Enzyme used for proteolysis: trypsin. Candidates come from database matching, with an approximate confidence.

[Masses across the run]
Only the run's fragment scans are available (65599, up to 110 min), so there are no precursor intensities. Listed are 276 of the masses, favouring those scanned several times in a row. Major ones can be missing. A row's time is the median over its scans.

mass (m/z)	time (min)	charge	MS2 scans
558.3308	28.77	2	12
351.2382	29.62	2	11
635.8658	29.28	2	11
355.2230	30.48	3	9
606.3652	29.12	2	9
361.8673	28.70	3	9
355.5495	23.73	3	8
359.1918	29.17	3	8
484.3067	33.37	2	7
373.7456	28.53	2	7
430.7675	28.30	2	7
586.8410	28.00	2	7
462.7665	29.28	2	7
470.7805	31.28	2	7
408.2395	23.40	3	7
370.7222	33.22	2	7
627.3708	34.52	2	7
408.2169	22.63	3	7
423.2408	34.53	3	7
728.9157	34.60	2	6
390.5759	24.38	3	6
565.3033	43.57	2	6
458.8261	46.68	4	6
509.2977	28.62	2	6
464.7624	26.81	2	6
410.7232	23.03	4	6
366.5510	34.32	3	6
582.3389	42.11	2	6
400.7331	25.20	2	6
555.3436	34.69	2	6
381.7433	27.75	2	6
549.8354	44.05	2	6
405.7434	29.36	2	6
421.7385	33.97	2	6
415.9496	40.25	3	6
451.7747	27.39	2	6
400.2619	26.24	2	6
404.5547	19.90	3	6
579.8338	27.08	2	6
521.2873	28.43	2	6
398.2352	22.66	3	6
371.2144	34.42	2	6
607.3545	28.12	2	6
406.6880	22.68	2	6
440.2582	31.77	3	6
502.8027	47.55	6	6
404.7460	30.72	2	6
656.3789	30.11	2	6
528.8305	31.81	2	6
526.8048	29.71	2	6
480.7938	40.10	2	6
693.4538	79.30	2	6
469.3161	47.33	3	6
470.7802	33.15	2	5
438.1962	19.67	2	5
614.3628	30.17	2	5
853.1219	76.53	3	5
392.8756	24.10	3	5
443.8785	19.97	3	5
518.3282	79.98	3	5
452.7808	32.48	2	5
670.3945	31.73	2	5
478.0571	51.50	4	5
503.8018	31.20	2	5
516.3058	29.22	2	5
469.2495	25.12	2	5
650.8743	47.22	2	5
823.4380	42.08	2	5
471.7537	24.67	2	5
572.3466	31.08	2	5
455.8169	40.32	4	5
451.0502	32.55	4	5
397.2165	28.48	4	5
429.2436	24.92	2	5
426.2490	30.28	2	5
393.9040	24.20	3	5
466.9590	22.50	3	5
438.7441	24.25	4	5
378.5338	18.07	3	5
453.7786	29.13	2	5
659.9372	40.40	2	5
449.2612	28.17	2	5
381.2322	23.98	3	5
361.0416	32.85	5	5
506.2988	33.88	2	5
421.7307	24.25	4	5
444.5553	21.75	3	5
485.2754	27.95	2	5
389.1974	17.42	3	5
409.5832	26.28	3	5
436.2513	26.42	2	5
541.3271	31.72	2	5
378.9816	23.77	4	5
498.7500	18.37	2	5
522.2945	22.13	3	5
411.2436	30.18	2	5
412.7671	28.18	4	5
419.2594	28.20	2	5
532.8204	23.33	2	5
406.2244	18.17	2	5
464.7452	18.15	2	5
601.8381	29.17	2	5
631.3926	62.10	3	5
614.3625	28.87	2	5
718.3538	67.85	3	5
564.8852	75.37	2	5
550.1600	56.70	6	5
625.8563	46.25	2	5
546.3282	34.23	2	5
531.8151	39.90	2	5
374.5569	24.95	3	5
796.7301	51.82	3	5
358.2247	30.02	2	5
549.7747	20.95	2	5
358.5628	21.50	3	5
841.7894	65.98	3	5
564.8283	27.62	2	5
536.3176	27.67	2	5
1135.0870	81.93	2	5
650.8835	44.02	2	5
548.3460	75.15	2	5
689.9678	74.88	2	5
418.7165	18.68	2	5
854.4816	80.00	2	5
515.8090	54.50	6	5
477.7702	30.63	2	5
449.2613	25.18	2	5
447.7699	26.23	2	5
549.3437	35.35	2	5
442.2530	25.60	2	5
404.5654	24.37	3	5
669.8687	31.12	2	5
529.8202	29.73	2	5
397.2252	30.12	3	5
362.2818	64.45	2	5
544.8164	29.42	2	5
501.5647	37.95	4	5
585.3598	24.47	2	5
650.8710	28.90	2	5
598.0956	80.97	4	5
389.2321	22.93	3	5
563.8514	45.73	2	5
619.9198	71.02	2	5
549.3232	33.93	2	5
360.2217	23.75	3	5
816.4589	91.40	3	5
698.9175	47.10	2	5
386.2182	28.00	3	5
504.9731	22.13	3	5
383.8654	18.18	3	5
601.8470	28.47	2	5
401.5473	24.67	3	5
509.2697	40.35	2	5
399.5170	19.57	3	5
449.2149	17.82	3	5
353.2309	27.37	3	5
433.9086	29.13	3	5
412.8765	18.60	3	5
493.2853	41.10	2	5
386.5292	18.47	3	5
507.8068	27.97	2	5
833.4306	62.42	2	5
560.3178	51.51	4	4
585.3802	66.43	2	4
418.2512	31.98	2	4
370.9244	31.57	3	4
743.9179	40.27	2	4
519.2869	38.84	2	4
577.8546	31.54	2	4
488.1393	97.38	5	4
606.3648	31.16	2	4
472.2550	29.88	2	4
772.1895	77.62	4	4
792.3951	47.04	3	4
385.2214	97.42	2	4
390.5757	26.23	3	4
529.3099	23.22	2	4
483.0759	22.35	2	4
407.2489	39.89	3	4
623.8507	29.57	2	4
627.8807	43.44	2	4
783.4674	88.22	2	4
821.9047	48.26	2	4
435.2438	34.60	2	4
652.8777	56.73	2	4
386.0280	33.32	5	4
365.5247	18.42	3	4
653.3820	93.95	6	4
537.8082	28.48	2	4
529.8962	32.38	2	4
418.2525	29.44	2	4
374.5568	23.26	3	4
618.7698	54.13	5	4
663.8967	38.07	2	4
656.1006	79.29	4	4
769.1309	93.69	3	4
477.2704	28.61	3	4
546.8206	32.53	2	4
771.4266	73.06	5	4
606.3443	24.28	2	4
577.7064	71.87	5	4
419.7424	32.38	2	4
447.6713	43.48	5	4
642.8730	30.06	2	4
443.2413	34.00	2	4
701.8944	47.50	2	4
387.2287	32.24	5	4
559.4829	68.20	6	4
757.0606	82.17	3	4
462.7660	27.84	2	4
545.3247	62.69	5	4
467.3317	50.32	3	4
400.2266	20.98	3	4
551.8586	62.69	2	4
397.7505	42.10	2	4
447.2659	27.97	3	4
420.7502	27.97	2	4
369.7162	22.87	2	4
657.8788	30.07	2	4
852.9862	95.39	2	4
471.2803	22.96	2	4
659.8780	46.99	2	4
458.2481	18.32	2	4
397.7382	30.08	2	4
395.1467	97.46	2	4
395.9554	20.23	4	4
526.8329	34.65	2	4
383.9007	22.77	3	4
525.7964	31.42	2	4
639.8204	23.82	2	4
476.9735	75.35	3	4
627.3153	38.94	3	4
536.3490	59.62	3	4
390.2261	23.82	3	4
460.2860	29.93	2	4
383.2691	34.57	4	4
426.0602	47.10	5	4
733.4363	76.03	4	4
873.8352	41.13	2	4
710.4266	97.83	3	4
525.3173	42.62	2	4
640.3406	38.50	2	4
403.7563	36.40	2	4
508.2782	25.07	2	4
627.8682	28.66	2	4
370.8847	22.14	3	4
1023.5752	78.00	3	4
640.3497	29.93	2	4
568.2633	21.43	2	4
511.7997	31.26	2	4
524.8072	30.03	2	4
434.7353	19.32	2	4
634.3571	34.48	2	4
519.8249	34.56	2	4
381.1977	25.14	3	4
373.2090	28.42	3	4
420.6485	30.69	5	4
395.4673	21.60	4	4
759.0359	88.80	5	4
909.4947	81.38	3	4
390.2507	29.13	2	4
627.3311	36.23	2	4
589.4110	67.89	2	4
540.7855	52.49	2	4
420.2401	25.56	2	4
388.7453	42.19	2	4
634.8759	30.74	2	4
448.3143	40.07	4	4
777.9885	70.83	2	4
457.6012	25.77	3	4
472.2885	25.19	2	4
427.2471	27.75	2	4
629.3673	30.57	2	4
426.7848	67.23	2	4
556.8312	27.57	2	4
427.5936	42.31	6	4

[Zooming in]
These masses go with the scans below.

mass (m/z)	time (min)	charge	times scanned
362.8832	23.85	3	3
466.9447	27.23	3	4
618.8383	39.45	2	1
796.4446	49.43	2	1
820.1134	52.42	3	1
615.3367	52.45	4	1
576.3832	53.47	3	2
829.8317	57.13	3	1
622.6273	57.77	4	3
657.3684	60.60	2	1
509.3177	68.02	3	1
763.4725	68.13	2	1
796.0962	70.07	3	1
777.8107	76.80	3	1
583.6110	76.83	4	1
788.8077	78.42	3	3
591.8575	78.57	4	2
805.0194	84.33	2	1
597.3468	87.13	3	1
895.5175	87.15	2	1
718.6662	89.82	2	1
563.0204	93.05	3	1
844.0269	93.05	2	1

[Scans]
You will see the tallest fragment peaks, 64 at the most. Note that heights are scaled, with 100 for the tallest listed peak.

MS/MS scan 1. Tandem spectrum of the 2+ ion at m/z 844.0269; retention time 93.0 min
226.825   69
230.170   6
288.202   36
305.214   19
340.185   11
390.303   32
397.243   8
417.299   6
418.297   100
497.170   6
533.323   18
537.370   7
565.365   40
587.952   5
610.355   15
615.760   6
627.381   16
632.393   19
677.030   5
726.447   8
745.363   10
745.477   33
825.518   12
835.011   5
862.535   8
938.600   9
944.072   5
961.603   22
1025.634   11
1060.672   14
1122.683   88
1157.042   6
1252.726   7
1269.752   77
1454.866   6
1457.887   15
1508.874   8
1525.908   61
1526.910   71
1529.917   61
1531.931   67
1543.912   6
Assigned peaks:
288.202: y2
305.214: cleaved tag
340.185: int. PLE
390.303: a1
397.243: int. PSLV
418.297: b1
537.370: a2
565.365: b2
610.355: y5-NH3
627.381: y5
726.447: y6
825.518: y7
862.535: b5
938.600: y8
961.603: b6
1025.634: y9
1060.672: b7
1122.683: y10
1252.726: y11-NH3
1269.752: y11
ID: [TMTpro]-IFPSLVVPLEIR
Assignment confidence: 0.99

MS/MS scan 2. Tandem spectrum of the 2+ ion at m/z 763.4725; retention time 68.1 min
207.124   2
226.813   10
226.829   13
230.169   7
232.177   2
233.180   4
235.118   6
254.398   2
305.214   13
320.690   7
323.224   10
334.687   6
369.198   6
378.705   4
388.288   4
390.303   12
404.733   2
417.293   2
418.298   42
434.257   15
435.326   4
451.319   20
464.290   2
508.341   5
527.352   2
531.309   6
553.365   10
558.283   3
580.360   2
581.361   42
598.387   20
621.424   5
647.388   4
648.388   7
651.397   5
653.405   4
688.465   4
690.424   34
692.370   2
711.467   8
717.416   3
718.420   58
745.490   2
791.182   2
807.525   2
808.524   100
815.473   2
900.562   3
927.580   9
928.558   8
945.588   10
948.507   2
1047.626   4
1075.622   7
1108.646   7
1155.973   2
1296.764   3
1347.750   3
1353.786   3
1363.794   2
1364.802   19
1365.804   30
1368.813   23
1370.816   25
Assigned peaks:
207.124: int. HP-CO
235.118: int. HP
305.214: cleaved tag
390.303: a1
418.298: b1
451.319: y1
553.365: a2
581.361: b2
598.387: y2
690.424: a3
711.467: y3
718.420: b3
808.524: y4
815.473: b4
900.562: a5
928.558: b5
945.588: y5
1047.626: a6
1075.622: b6
1108.646: y6
ID: [TMTpro]-LYHPLFK[TMTpro]
Assignment confidence: 0.99

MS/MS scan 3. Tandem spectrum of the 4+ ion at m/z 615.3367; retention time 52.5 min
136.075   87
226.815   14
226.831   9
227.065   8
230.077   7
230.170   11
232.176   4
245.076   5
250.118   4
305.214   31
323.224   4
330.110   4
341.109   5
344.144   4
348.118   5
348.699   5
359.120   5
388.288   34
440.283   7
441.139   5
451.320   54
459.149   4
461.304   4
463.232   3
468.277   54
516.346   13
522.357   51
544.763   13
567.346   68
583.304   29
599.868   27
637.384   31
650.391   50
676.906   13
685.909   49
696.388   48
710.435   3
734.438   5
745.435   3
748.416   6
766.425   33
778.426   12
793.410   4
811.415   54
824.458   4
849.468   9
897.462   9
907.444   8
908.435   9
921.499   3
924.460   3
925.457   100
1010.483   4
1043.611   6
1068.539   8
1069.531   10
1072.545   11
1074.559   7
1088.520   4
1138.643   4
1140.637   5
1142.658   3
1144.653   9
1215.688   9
Assigned peaks:
136.075: imm(Y)
227.065: int. ED-H2O
230.077: int. DN
245.076: int. ED
305.214: cleaved tag
341.109: int. EDN-H2O
344.144: int. VED
359.120: int. EDN
440.283: a1
451.320: y1
468.277: b1
522.357: y2
567.346: b2
599.868: y5++
637.384: y3
650.391: y6++
676.906: y7-H2O++
685.909: y7++
696.388: b3
734.438: int. ATK[TMTpro]E
748.416: y4-H2O
766.425: y4
778.426: int. TK[TMTpro]ED
793.410: b4-H2O
811.415: b4
824.458: y9++
897.462: a5
907.444: b5-H2O
908.435: b5-NH3
925.457: b5
1088.520: b6
ID: [TMTpro]-YVEDNYATK[TMTpro]EDAK[TMTpro]
Assignment confidence: 0.98

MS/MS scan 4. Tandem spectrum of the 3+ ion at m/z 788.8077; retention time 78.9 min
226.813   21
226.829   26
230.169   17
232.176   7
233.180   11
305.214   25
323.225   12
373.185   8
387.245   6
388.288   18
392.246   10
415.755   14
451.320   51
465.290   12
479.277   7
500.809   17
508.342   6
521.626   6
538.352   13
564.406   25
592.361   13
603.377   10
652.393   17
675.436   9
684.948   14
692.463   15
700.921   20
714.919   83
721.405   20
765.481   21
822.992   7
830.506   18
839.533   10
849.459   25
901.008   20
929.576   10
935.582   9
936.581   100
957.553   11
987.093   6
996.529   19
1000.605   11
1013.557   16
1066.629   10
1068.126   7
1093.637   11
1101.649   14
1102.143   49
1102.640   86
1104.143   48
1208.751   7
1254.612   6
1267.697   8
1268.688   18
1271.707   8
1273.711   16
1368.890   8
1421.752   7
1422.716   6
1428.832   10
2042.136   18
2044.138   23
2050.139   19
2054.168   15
Assigned peaks:
305.214: cleaved tag
373.185: int. PFQ
392.246: b1
451.320: y1
479.277: b2
564.406: y2
592.361: b3
675.436: y3-NH3
684.948: y6++
692.463: y3
714.919: b7++
721.405: b4
839.533: y4
849.459: b5
901.008: b10++
936.581: y5
957.553: b11++
987.093: y11++
996.529: b6
1368.890: y6
1428.832: b7
ID: [TMTpro]-SSLEQFK[TMTpro]PFQLK[TMTpro]
Assignment confidence: 0.99

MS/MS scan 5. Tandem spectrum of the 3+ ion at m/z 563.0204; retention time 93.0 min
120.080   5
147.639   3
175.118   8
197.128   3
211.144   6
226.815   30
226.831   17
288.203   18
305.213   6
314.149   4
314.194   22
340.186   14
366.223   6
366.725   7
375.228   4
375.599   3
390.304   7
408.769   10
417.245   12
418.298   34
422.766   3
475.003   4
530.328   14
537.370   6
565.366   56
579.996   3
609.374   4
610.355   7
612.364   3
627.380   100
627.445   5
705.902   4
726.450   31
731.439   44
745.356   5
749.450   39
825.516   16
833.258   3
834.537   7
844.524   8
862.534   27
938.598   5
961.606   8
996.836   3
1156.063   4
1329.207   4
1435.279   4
Same neutral mass as scan 1, in a different charge state and at about the same time. The peaks in common include that scan's b2, b5, b6, y2, y5, y6, y7 and y8.
Assigned peaks:
120.080: imm(F)
175.118: y1
197.128: int. VP
211.144: int. PL
288.203: y2
305.213: cleaved tag
314.194: y5++
340.186: int. PLE
390.304: a1
417.245: y3
418.298: b1
530.328: y4
537.370: a2
565.366: b2
609.374: y5-H2O
610.355: y5-NH3
627.380: y5
726.450: y6
731.439: b4-H2O
749.450: b4
825.516: y7
834.537: a5
844.524: b5-H2O
862.534: b5
938.598: y8
961.606: b6
ID: [TMTpro]-IFPSLVVPLEIR
Assignment confidence: 0.99

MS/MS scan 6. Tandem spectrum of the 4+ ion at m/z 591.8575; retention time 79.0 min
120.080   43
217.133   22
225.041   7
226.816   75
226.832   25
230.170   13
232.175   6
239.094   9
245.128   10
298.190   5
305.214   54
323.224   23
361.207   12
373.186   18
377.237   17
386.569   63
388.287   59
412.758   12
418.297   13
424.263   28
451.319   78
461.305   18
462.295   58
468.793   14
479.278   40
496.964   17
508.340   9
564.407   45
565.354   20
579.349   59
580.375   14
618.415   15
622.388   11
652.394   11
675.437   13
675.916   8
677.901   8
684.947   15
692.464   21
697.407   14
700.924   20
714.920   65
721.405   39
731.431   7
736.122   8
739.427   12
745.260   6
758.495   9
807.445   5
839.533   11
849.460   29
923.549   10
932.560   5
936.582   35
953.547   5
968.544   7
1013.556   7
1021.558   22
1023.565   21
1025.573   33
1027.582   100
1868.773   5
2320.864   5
Same neutral mass as scan 4, in a different charge state and at about the same time. Recurring here: that scan's b5, b7++, y1, y2, y3, y4, y5 and y6++.
Assigned peaks:
120.080: imm(F)
305.214: cleaved tag
373.186: int. PFQ
451.319: y1
468.793: y5++
479.278: b2
564.407: y2
675.437: y3-NH3
684.947: y6++
692.464: y3
714.920: b7++
721.405: b4
839.533: y4
849.460: b5
936.582: y5
ID: [TMTpro]-SSLEQFK[TMTpro]PFQLK[TMTpro]
Assignment confidence: 0.99

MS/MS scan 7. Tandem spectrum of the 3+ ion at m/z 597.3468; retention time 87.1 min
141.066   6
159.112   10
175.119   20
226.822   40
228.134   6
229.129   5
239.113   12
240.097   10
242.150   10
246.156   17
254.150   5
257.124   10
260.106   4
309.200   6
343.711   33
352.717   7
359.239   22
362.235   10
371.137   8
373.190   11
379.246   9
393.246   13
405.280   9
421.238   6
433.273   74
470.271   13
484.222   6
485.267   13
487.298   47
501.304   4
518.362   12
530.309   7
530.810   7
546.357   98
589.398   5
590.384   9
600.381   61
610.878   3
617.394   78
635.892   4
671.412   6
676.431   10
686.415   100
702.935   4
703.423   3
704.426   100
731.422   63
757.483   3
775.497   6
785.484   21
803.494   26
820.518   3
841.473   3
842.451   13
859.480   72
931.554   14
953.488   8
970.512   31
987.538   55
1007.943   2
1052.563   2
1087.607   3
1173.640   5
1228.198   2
Assigned peaks:
175.119: y1
228.134: int. VQ
229.129: y2-NH3
242.150: int. IQ
246.156: y2
257.124: int. QQ
260.106: int. QM
359.239: y3
362.235: b1
373.190: int. QMI
405.280: a2
433.273: b2
470.271: y4-NH3
487.298: y4
518.362: a3
546.357: b3
589.398: a4
600.381: y5
617.394: b4
676.431: a5
686.415: b5-H2O
704.426: b5
731.422: y6
775.497: a6
785.484: b6-H2O
803.494: b6
842.451: y7-NH3
859.480: y7
931.554: b7
970.512: y8-NH3
987.538: y8
1173.640: y10
ID: [TMTpro]-GALASVQQMIQLAR
Assignment confidence: 0.99

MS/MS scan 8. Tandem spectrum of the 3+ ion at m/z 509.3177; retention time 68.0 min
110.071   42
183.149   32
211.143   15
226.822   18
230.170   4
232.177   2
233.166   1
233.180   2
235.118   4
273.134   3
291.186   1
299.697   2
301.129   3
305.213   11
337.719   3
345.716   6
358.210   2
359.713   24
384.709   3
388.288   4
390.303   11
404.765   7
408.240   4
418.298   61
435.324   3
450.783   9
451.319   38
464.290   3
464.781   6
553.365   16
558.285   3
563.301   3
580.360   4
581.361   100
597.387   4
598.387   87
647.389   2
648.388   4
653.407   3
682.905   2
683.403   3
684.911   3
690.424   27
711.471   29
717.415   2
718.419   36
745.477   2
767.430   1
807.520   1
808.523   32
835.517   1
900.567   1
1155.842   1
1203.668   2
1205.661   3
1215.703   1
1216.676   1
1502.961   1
The same neutral mass as scan 2, in a different charge state and at about the same time. Shared peaks include that scan's b1, b2, b3, y1, y2, y3 and y4.
Assigned peaks:
110.071: imm(H)
183.149: int. PL-CO
211.143: int. PL
235.118: int. HP
273.134: int. YH-CO
291.186: y2-NH3++
299.697: y2++
301.129: int. YH
305.213: cleaved tag
358.210: int. PLF
359.713: b3++
390.303: a1
404.765: y4++
408.240: b4++
418.298: b1
451.319: y1
464.781: b5++
553.365: a2
581.361: b2
598.387: y2
690.424: a3
711.471: y3
718.419: b3
808.523: y4
ID: [TMTpro]-LYHPLFK[TMTpro]
Assignment confidence: 0.99

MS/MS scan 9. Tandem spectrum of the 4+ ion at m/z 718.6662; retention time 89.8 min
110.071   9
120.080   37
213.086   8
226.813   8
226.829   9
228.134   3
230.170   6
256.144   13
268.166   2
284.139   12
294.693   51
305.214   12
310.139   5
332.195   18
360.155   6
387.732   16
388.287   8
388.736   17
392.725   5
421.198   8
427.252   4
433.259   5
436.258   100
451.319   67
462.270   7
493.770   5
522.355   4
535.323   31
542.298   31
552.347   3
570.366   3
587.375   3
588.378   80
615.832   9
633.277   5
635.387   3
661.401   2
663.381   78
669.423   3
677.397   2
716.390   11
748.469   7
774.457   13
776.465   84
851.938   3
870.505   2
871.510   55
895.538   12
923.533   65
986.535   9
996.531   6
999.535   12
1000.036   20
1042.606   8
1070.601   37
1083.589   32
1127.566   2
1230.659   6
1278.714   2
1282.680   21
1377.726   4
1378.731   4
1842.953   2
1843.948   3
Assigned peaks: nothing assigned
ID: no confident match

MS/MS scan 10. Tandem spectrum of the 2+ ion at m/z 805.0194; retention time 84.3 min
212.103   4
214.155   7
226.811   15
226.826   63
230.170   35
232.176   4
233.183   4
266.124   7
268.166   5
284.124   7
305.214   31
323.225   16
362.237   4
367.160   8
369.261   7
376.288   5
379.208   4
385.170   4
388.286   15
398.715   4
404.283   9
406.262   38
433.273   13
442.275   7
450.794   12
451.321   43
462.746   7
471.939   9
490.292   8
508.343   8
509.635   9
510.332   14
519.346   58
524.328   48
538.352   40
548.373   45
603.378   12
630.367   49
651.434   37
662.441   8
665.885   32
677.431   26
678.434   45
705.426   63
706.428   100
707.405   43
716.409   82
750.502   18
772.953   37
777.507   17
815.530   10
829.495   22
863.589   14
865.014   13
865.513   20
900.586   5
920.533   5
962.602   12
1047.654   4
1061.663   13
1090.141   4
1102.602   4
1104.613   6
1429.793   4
Assigned peaks:
305.214: cleaved tag
433.273: b1
451.321: y1
490.292: b2
548.373: y2
603.378: b3
815.530: b5
962.602: b6
1061.663: b7
ID: [TMTpro]-QGLVLFVPK[TMTpro]
Assignment confidence: 0.90

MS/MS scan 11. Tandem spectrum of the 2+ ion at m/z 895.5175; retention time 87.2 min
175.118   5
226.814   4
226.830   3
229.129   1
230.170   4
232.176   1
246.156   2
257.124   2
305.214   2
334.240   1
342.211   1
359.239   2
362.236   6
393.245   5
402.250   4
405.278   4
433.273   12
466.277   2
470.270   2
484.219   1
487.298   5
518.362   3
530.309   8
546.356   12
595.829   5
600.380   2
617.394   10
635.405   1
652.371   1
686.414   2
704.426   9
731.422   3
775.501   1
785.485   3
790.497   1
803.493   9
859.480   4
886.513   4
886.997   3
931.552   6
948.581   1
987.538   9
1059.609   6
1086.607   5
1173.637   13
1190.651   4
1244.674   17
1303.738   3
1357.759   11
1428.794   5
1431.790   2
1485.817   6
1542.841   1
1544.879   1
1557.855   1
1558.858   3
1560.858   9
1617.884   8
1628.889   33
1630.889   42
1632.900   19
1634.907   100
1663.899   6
Same neutral mass as scan 7, at another charge and at about the same time. Shared peaks include that scan's y2, y3, y4, y5, y6, y7, y8 and y10.
Assigned peaks:
175.118: y1
229.129: y2-NH3
246.156: y2
257.124: int. QQ
305.214: cleaved tag
334.240: a1
342.211: y3-NH3
359.239: y3
362.236: b1
405.278: a2
433.273: b2
470.270: y4-NH3
487.298: y4
518.362: a3
546.356: b3
600.380: y5
617.394: b4
686.414: b5-H2O
704.426: b5
731.422: y6
775.501: a6
785.485: b6-H2O
803.493: b6
859.480: y7
886.513: prec-H2O++
886.997: prec-NH3++
931.552: b7
987.538: y8
1059.609: b8
1086.607: y9
1173.637: y10
1190.651: b9
1244.674: y11
1303.738: b10
1357.759: y12
1428.794: y13
1431.790: b11
1544.879: b12
ID: [TMTpro]-GALASVQQMIQLAR
Assignment confidence: 0.99

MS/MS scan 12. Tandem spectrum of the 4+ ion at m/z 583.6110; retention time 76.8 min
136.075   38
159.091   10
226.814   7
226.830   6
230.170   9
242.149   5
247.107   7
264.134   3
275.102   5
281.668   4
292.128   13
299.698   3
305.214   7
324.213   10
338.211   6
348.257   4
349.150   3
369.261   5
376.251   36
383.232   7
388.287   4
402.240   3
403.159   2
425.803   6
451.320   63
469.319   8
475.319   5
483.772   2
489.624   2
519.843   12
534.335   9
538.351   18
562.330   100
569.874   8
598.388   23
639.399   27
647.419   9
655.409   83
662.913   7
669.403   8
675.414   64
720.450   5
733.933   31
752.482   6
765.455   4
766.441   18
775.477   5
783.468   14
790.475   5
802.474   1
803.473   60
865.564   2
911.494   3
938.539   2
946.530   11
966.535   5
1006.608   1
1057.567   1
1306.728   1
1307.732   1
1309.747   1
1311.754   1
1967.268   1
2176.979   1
Assigned peaks:
159.091: imm(W)
305.214: cleaved tag
369.261: b1++
425.803: b2++
451.320: y1
469.319: b3++
519.843: b4++
538.351: y2
639.399: y3
733.933: b7++
752.482: y4
790.475: b8++
865.564: y5
ID: [TMTpro]-K[TMTpro]LSTQWNLLTSK[TMTpro]
Assignment confidence: 0.99
Probable co-eluting peptide: [TMTpro]-AWIQYQGFK[TMTpro]/3 at m/z 583.67, with b2 562.330, y2 598.388, y3 655.409, b3 675.414, y4 783.468, b4 803.473, y5 946.530, b5 966.535

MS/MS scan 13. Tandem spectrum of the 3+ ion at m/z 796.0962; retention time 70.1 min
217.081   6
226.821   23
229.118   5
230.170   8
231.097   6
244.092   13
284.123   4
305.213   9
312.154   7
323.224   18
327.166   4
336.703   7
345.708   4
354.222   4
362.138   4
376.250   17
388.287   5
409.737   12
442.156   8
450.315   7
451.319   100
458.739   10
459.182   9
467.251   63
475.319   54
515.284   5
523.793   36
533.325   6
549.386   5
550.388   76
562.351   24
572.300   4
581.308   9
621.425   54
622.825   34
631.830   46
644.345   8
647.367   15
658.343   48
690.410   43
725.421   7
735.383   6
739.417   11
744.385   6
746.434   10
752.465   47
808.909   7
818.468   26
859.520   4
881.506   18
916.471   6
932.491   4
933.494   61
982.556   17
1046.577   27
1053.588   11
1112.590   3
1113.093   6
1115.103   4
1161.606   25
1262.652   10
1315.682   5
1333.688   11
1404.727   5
Assigned peaks:
217.081: int. DT
229.118: int. DL
231.097: int. TE
244.092: int. QD
305.213: cleaved tag
362.138: int. TEM
376.250: b1
451.319: y1
459.182: int. SQQD
475.319: b2
550.388: y2
562.351: b3
621.425: y3
690.410: b4
752.465: y4
818.468: b5
881.506: y5
916.471: b6-NH3
933.494: b6
982.556: y6
1046.577: b7
1053.588: y7
1161.606: b8
1262.652: b9
1315.682: b10-H2O
1333.688: b10
1404.727: b11
ID: [TMTpro]-AVSQQDLDTAATEMAVK[TMTpro]
Assignment confidence: 0.99

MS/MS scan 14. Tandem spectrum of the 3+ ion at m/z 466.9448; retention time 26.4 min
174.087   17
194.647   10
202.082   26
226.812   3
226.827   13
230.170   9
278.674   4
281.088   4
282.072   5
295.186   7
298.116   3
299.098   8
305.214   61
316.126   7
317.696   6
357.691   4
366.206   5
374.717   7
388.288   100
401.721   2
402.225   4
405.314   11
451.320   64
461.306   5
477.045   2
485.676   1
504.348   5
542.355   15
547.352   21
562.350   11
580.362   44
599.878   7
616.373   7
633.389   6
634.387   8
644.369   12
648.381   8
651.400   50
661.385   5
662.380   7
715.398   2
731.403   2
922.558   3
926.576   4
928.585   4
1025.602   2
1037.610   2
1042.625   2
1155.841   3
Assigned peaks:
174.087: a2
202.082: b2
298.116: b3-H2O
299.098: b3-NH3
305.214: cleaved tag
316.126: b3
366.206: b4-NH3++
374.717: b4++
401.721: b5-NH3++
451.320: y1
504.348: int. K[TMTpro]A
542.355: y4++
547.352: int. NK[TMTpro]
562.350: y2-H2O
580.362: y2
616.373: int. SNK[TMTpro]-H2O
633.389: y3-H2O
634.387: int. SNK[TMTpro]
651.400: y3
731.403: b4-NH3
ID: NSNK[TMTpro]AEK[TMTpro]
Assignment confidence: 0.99

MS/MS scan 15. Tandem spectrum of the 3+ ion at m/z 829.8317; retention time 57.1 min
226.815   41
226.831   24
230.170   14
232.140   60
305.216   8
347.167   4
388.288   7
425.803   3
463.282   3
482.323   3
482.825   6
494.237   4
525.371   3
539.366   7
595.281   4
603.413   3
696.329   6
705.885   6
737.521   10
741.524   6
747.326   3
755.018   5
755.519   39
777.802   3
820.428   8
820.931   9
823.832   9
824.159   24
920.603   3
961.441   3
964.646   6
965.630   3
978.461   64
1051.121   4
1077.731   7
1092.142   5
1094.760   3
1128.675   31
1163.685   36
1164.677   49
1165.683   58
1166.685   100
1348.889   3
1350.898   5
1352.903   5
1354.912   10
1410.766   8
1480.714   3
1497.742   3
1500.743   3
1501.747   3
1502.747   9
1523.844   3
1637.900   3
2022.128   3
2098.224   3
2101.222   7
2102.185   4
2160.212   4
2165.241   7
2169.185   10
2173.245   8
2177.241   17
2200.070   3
Assigned peaks:
232.140: y2
305.216: cleaved tag
347.167: y3
425.803: b2++
482.825: b3++
494.237: y4
539.366: b4++
595.281: y5
696.329: y6
705.885: y10++
737.521: b1
755.519: b5++
823.832: prec-H2O+++
824.159: prec-NH3+++
961.441: y9-NH3
964.646: b3
978.461: y9
1077.731: b4
1128.675: b12++
1410.766: y10
1523.844: y11
1637.900: y12
ID: [TMTpro]-K[TMTpro]LNIK[TMTpro]PGQTTFDGR
Assignment confidence: 0.99

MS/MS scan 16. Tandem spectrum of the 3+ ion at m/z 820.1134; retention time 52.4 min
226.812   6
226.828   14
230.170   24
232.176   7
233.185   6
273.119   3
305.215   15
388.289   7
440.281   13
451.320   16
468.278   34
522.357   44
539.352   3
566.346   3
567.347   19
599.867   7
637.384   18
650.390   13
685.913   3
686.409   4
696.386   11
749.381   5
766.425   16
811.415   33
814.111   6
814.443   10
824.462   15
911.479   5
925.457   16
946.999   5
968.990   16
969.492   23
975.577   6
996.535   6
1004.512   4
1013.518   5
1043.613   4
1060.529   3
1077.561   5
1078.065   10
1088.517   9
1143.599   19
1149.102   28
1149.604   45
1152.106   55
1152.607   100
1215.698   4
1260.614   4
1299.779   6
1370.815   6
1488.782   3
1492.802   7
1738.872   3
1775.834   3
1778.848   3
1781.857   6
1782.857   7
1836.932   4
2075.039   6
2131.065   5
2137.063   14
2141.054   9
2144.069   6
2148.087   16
Same neutral mass as scan 3, in a different charge state and at about the same time. The peaks in common include scan 3's y1, y2, y3, y4, y5++, y6++, y7++ and y9++.
Assigned peaks:
305.215: cleaved tag
440.281: a1
451.320: y1
468.278: b1
522.357: y2
539.352: a2
567.347: b2
599.867: y5++
637.384: y3
650.390: y6++
685.913: y7++
686.409: y7++ iso1
696.386: b3
766.425: y4
811.415: b4
814.111: prec-H2O+++
814.443: prec-NH3+++
824.462: y9++
911.479: b10++
925.457: b5
968.990: b11++
969.492: b11++ iso1
1004.512: b12++
1060.529: a6
1088.517: b6
1260.614: b8
1299.779: y6
1370.815: y7
ID: [TMTpro]-YVEDNYATK[TMTpro]EDAK[TMTpro]
Assignment confidence: 0.99

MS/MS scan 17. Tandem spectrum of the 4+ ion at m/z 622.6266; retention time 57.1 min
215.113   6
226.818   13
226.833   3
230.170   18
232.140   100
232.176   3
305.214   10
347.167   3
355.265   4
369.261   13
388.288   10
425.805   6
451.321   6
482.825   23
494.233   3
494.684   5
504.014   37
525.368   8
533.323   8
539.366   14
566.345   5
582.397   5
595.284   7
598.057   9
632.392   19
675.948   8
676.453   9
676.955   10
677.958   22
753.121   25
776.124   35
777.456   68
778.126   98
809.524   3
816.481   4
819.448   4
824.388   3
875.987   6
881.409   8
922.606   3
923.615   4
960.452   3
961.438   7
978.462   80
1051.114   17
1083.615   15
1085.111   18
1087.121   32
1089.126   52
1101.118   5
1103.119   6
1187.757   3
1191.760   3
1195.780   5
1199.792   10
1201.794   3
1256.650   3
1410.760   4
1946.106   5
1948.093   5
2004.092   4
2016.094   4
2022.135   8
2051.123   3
The same neutral mass as scan 15, in a different charge state and at about the same time. The peaks in common include scan 15's b3++, b4++, y2, y3, y4, y5, y9 and y10.
Assigned peaks:
215.113: y2-NH3
232.140: y2
305.214: cleaved tag
347.167: y3
369.261: b1++
425.805: b2++
482.825: b3++
494.233: y4
504.014: b5+++
539.366: b4++
595.284: y5
598.057: b8+++
819.448: y12++
824.388: y7
875.987: y13++
881.409: y8
960.452: y9-H2O
961.438: y9-NH3
978.462: y9
1410.760: y10
ID: [TMTpro]-K[TMTpro]LNIK[TMTpro]PGQTTFDGR
Assignment confidence: 0.99

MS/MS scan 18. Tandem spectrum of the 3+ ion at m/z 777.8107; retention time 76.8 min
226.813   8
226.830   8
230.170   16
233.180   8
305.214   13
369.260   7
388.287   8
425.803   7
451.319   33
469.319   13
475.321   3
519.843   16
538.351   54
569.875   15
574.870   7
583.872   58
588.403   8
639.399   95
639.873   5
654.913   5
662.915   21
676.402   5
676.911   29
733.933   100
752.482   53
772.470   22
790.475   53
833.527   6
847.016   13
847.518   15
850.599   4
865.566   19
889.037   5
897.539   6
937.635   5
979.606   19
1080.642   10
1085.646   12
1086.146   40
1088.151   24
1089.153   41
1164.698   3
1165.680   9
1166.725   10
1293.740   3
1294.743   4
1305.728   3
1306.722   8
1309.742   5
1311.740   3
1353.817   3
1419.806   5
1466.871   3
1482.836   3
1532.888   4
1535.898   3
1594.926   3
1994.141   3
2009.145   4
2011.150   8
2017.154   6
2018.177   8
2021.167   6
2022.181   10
Same neutral mass as scan 12, in a different charge state and at about the same time. Shared peaks include scan 12's b4++, b7++, b8++, y1, y2, y3, y4 and y5.
Assigned peaks:
305.214: cleaved tag
369.260: b1++
425.803: b2++
451.319: y1
469.319: b3++
519.843: b4++
538.351: y2
574.870: b5-H2O++
583.872: b5++
639.399: y3
676.911: b6++
733.933: b7++
752.482: y4
790.475: b8++
847.016: b9++
847.518: b9++ iso1
850.599: b2
865.566: y5
897.539: b10++
937.635: b3
979.606: y6
1165.680: y7
1166.725: b5
1293.740: y8
1294.743: y8 iso1
ID: [TMTpro]-K[TMTpro]LSTQWNLLTSK[TMTpro]
Assignment confidence: 0.99

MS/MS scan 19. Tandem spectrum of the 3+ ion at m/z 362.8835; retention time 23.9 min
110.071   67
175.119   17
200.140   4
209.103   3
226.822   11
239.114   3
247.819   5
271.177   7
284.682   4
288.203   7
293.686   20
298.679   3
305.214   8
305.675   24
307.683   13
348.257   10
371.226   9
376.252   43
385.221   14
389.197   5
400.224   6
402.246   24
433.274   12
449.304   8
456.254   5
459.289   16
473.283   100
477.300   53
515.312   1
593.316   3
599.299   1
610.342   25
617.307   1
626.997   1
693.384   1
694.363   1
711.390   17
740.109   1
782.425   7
Assigned peaks:
110.071: imm(H)
175.119: y1
209.103: int. HA
239.114: int. TH
271.177: y2-NH3
288.203: y2
298.679: b3-H2O++
305.214: cleaved tag
305.675: y5++
307.683: b3++
348.257: a1
376.252: b1
385.221: y3-NH3
400.224: b5++
402.246: y3
449.304: a2
456.254: y4-NH3
459.289: b2-H2O
473.283: y4
477.300: b2
593.316: y5-NH3
610.342: y5
693.384: y6-H2O
694.363: y6-NH3
711.390: y6
ID: [TMTpro]-ATHANIR
Assignment confidence: 0.99

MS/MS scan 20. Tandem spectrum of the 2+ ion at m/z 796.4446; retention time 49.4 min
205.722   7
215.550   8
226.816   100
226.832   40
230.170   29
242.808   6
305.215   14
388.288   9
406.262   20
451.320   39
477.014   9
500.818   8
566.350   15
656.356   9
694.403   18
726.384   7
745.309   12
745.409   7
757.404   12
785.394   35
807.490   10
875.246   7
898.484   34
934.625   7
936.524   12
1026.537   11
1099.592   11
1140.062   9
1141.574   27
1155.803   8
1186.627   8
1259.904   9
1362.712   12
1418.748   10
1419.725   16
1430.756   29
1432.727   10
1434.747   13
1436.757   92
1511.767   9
Assigned peaks:
305.215: cleaved tag
406.262: b1
451.320: y1
566.350: y2
656.356: b3
694.403: y3
757.404: a4
785.394: b4
807.490: y4
898.484: b5
936.524: y5
1026.537: b6
1099.592: y6
1141.574: b7
1186.627: y7
ID: [TMTpro]-TSYEIQN[Deamidated]K[TMTpro]
Assignment confidence: 0.99

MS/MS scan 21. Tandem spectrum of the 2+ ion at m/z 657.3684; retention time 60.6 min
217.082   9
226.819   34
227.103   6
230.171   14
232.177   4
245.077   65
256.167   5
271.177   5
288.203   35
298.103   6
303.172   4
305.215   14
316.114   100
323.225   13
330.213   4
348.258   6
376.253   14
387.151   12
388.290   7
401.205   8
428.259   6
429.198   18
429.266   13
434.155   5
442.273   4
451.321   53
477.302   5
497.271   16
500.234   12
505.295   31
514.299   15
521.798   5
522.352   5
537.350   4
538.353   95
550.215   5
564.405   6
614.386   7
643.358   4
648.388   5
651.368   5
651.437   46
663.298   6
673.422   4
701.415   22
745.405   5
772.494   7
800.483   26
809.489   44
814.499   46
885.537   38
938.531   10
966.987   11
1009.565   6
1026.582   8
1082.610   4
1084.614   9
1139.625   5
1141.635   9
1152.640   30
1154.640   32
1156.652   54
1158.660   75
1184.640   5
Assigned peaks:
217.082: a2
245.077: b2
256.167: int. AIA
298.103: b3-H2O
305.215: cleaved tag
316.114: b3
401.205: a4
429.198: b4
451.321: y1
500.234: b5
538.353: y2
651.437: y3
663.298: b6
814.499: y4
885.537: y5
ID: DEAIAYLSK[TMTpro]
Assignment confidence: 0.99

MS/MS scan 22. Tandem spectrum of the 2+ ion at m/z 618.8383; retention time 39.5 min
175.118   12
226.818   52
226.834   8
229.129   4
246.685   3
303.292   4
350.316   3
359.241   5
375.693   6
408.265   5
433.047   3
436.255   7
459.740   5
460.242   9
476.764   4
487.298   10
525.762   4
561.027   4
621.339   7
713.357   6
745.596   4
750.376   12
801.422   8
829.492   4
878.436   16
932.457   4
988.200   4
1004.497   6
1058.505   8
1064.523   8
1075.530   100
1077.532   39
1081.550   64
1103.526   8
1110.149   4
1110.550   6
Assigned peaks:
175.118: y1
229.129: y2-NH3
359.241: y3
408.265: a1
436.255: b1
487.298: y4
621.339: b3
713.357: y6-NH3
750.376: b4
801.422: y7
878.436: b5
ID: [TMTpro]-MANEQIAR
Assignment confidence: 0.99

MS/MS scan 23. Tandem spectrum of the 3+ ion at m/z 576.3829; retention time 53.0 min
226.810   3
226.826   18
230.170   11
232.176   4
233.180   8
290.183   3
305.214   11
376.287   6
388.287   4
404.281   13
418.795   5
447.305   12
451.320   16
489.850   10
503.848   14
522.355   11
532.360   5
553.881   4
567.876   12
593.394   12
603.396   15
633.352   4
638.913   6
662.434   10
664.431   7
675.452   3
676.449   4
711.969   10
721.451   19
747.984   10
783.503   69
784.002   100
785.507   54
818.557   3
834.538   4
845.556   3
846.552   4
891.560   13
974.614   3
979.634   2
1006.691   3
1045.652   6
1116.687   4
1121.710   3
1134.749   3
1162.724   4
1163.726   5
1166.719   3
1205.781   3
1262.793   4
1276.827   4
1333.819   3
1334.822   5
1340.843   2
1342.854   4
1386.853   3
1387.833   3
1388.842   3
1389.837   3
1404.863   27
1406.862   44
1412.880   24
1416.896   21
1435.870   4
Assigned peaks:
305.214: cleaved tag
376.287: a1
404.281: b1
418.795: b2++
447.305: b3++
451.320: y1
503.848: b4++
522.355: y2
532.360: b5++
567.876: b6++
593.394: y3
603.396: b7++
638.913: b8++
662.434: y8++
664.431: y4
721.451: y5
834.538: y6
891.560: y7
1006.691: b4
1134.749: b6
1205.781: b7
1276.827: b8
ID: [TMTpro]-VK[TMTpro]GLGAAAK[TMTpro]
Assignment confidence: 0.99

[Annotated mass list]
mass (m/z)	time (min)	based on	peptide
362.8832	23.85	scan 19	[TMTpro]-ATHANIR
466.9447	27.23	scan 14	NSNK[TMTpro]AEK[TMTpro]
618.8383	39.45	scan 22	[TMTpro]-MANEQIAR
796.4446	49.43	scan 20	[TMTpro]-TSYEIQN[Deamidated]K[TMTpro]
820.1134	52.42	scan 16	[TMTpro]-YVEDNYATK[TMTpro]EDAK[TMTpro]
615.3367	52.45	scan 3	[TMTpro]-YVEDNYATK[TMTpro]EDAK[TMTpro]
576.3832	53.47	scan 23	[TMTpro]-VK[TMTpro]GLGAAAK[TMTpro]
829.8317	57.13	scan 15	[TMTpro]-K[TMTpro]LNIK[TMTpro]PGQTTFDGR
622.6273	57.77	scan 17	[TMTpro]-K[TMTpro]LNIK[TMTpro]PGQTTFDGR
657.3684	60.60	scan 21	DEAIAYLSK[TMTpro]
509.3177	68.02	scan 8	[TMTpro]-LYHPLFK[TMTpro]
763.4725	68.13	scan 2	[TMTpro]-LYHPLFK[TMTpro]
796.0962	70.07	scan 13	[TMTpro]-AVSQQDLDTAATEMAVK[TMTpro]
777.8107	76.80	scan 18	[TMTpro]-K[TMTpro]LSTQWNLLTSK[TMTpro]
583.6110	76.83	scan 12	[TMTpro]-K[TMTpro]LSTQWNLLTSK[TMTpro]
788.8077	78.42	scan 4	[TMTpro]-SSLEQFK[TMTpro]PFQLK[TMTpro]
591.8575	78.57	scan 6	[TMTpro]-SSLEQFK[TMTpro]PFQLK[TMTpro]
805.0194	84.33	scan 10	[TMTpro]-QGLVLFVPK[TMTpro]
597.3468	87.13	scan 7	[TMTpro]-GALASVQQMIQLAR
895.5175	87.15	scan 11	[TMTpro]-GALASVQQMIQLAR
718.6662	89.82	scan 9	unknown
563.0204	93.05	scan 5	[TMTpro]-IFPSLVVPLEIR
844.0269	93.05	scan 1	[TMTpro]-IFPSLVVPLEIR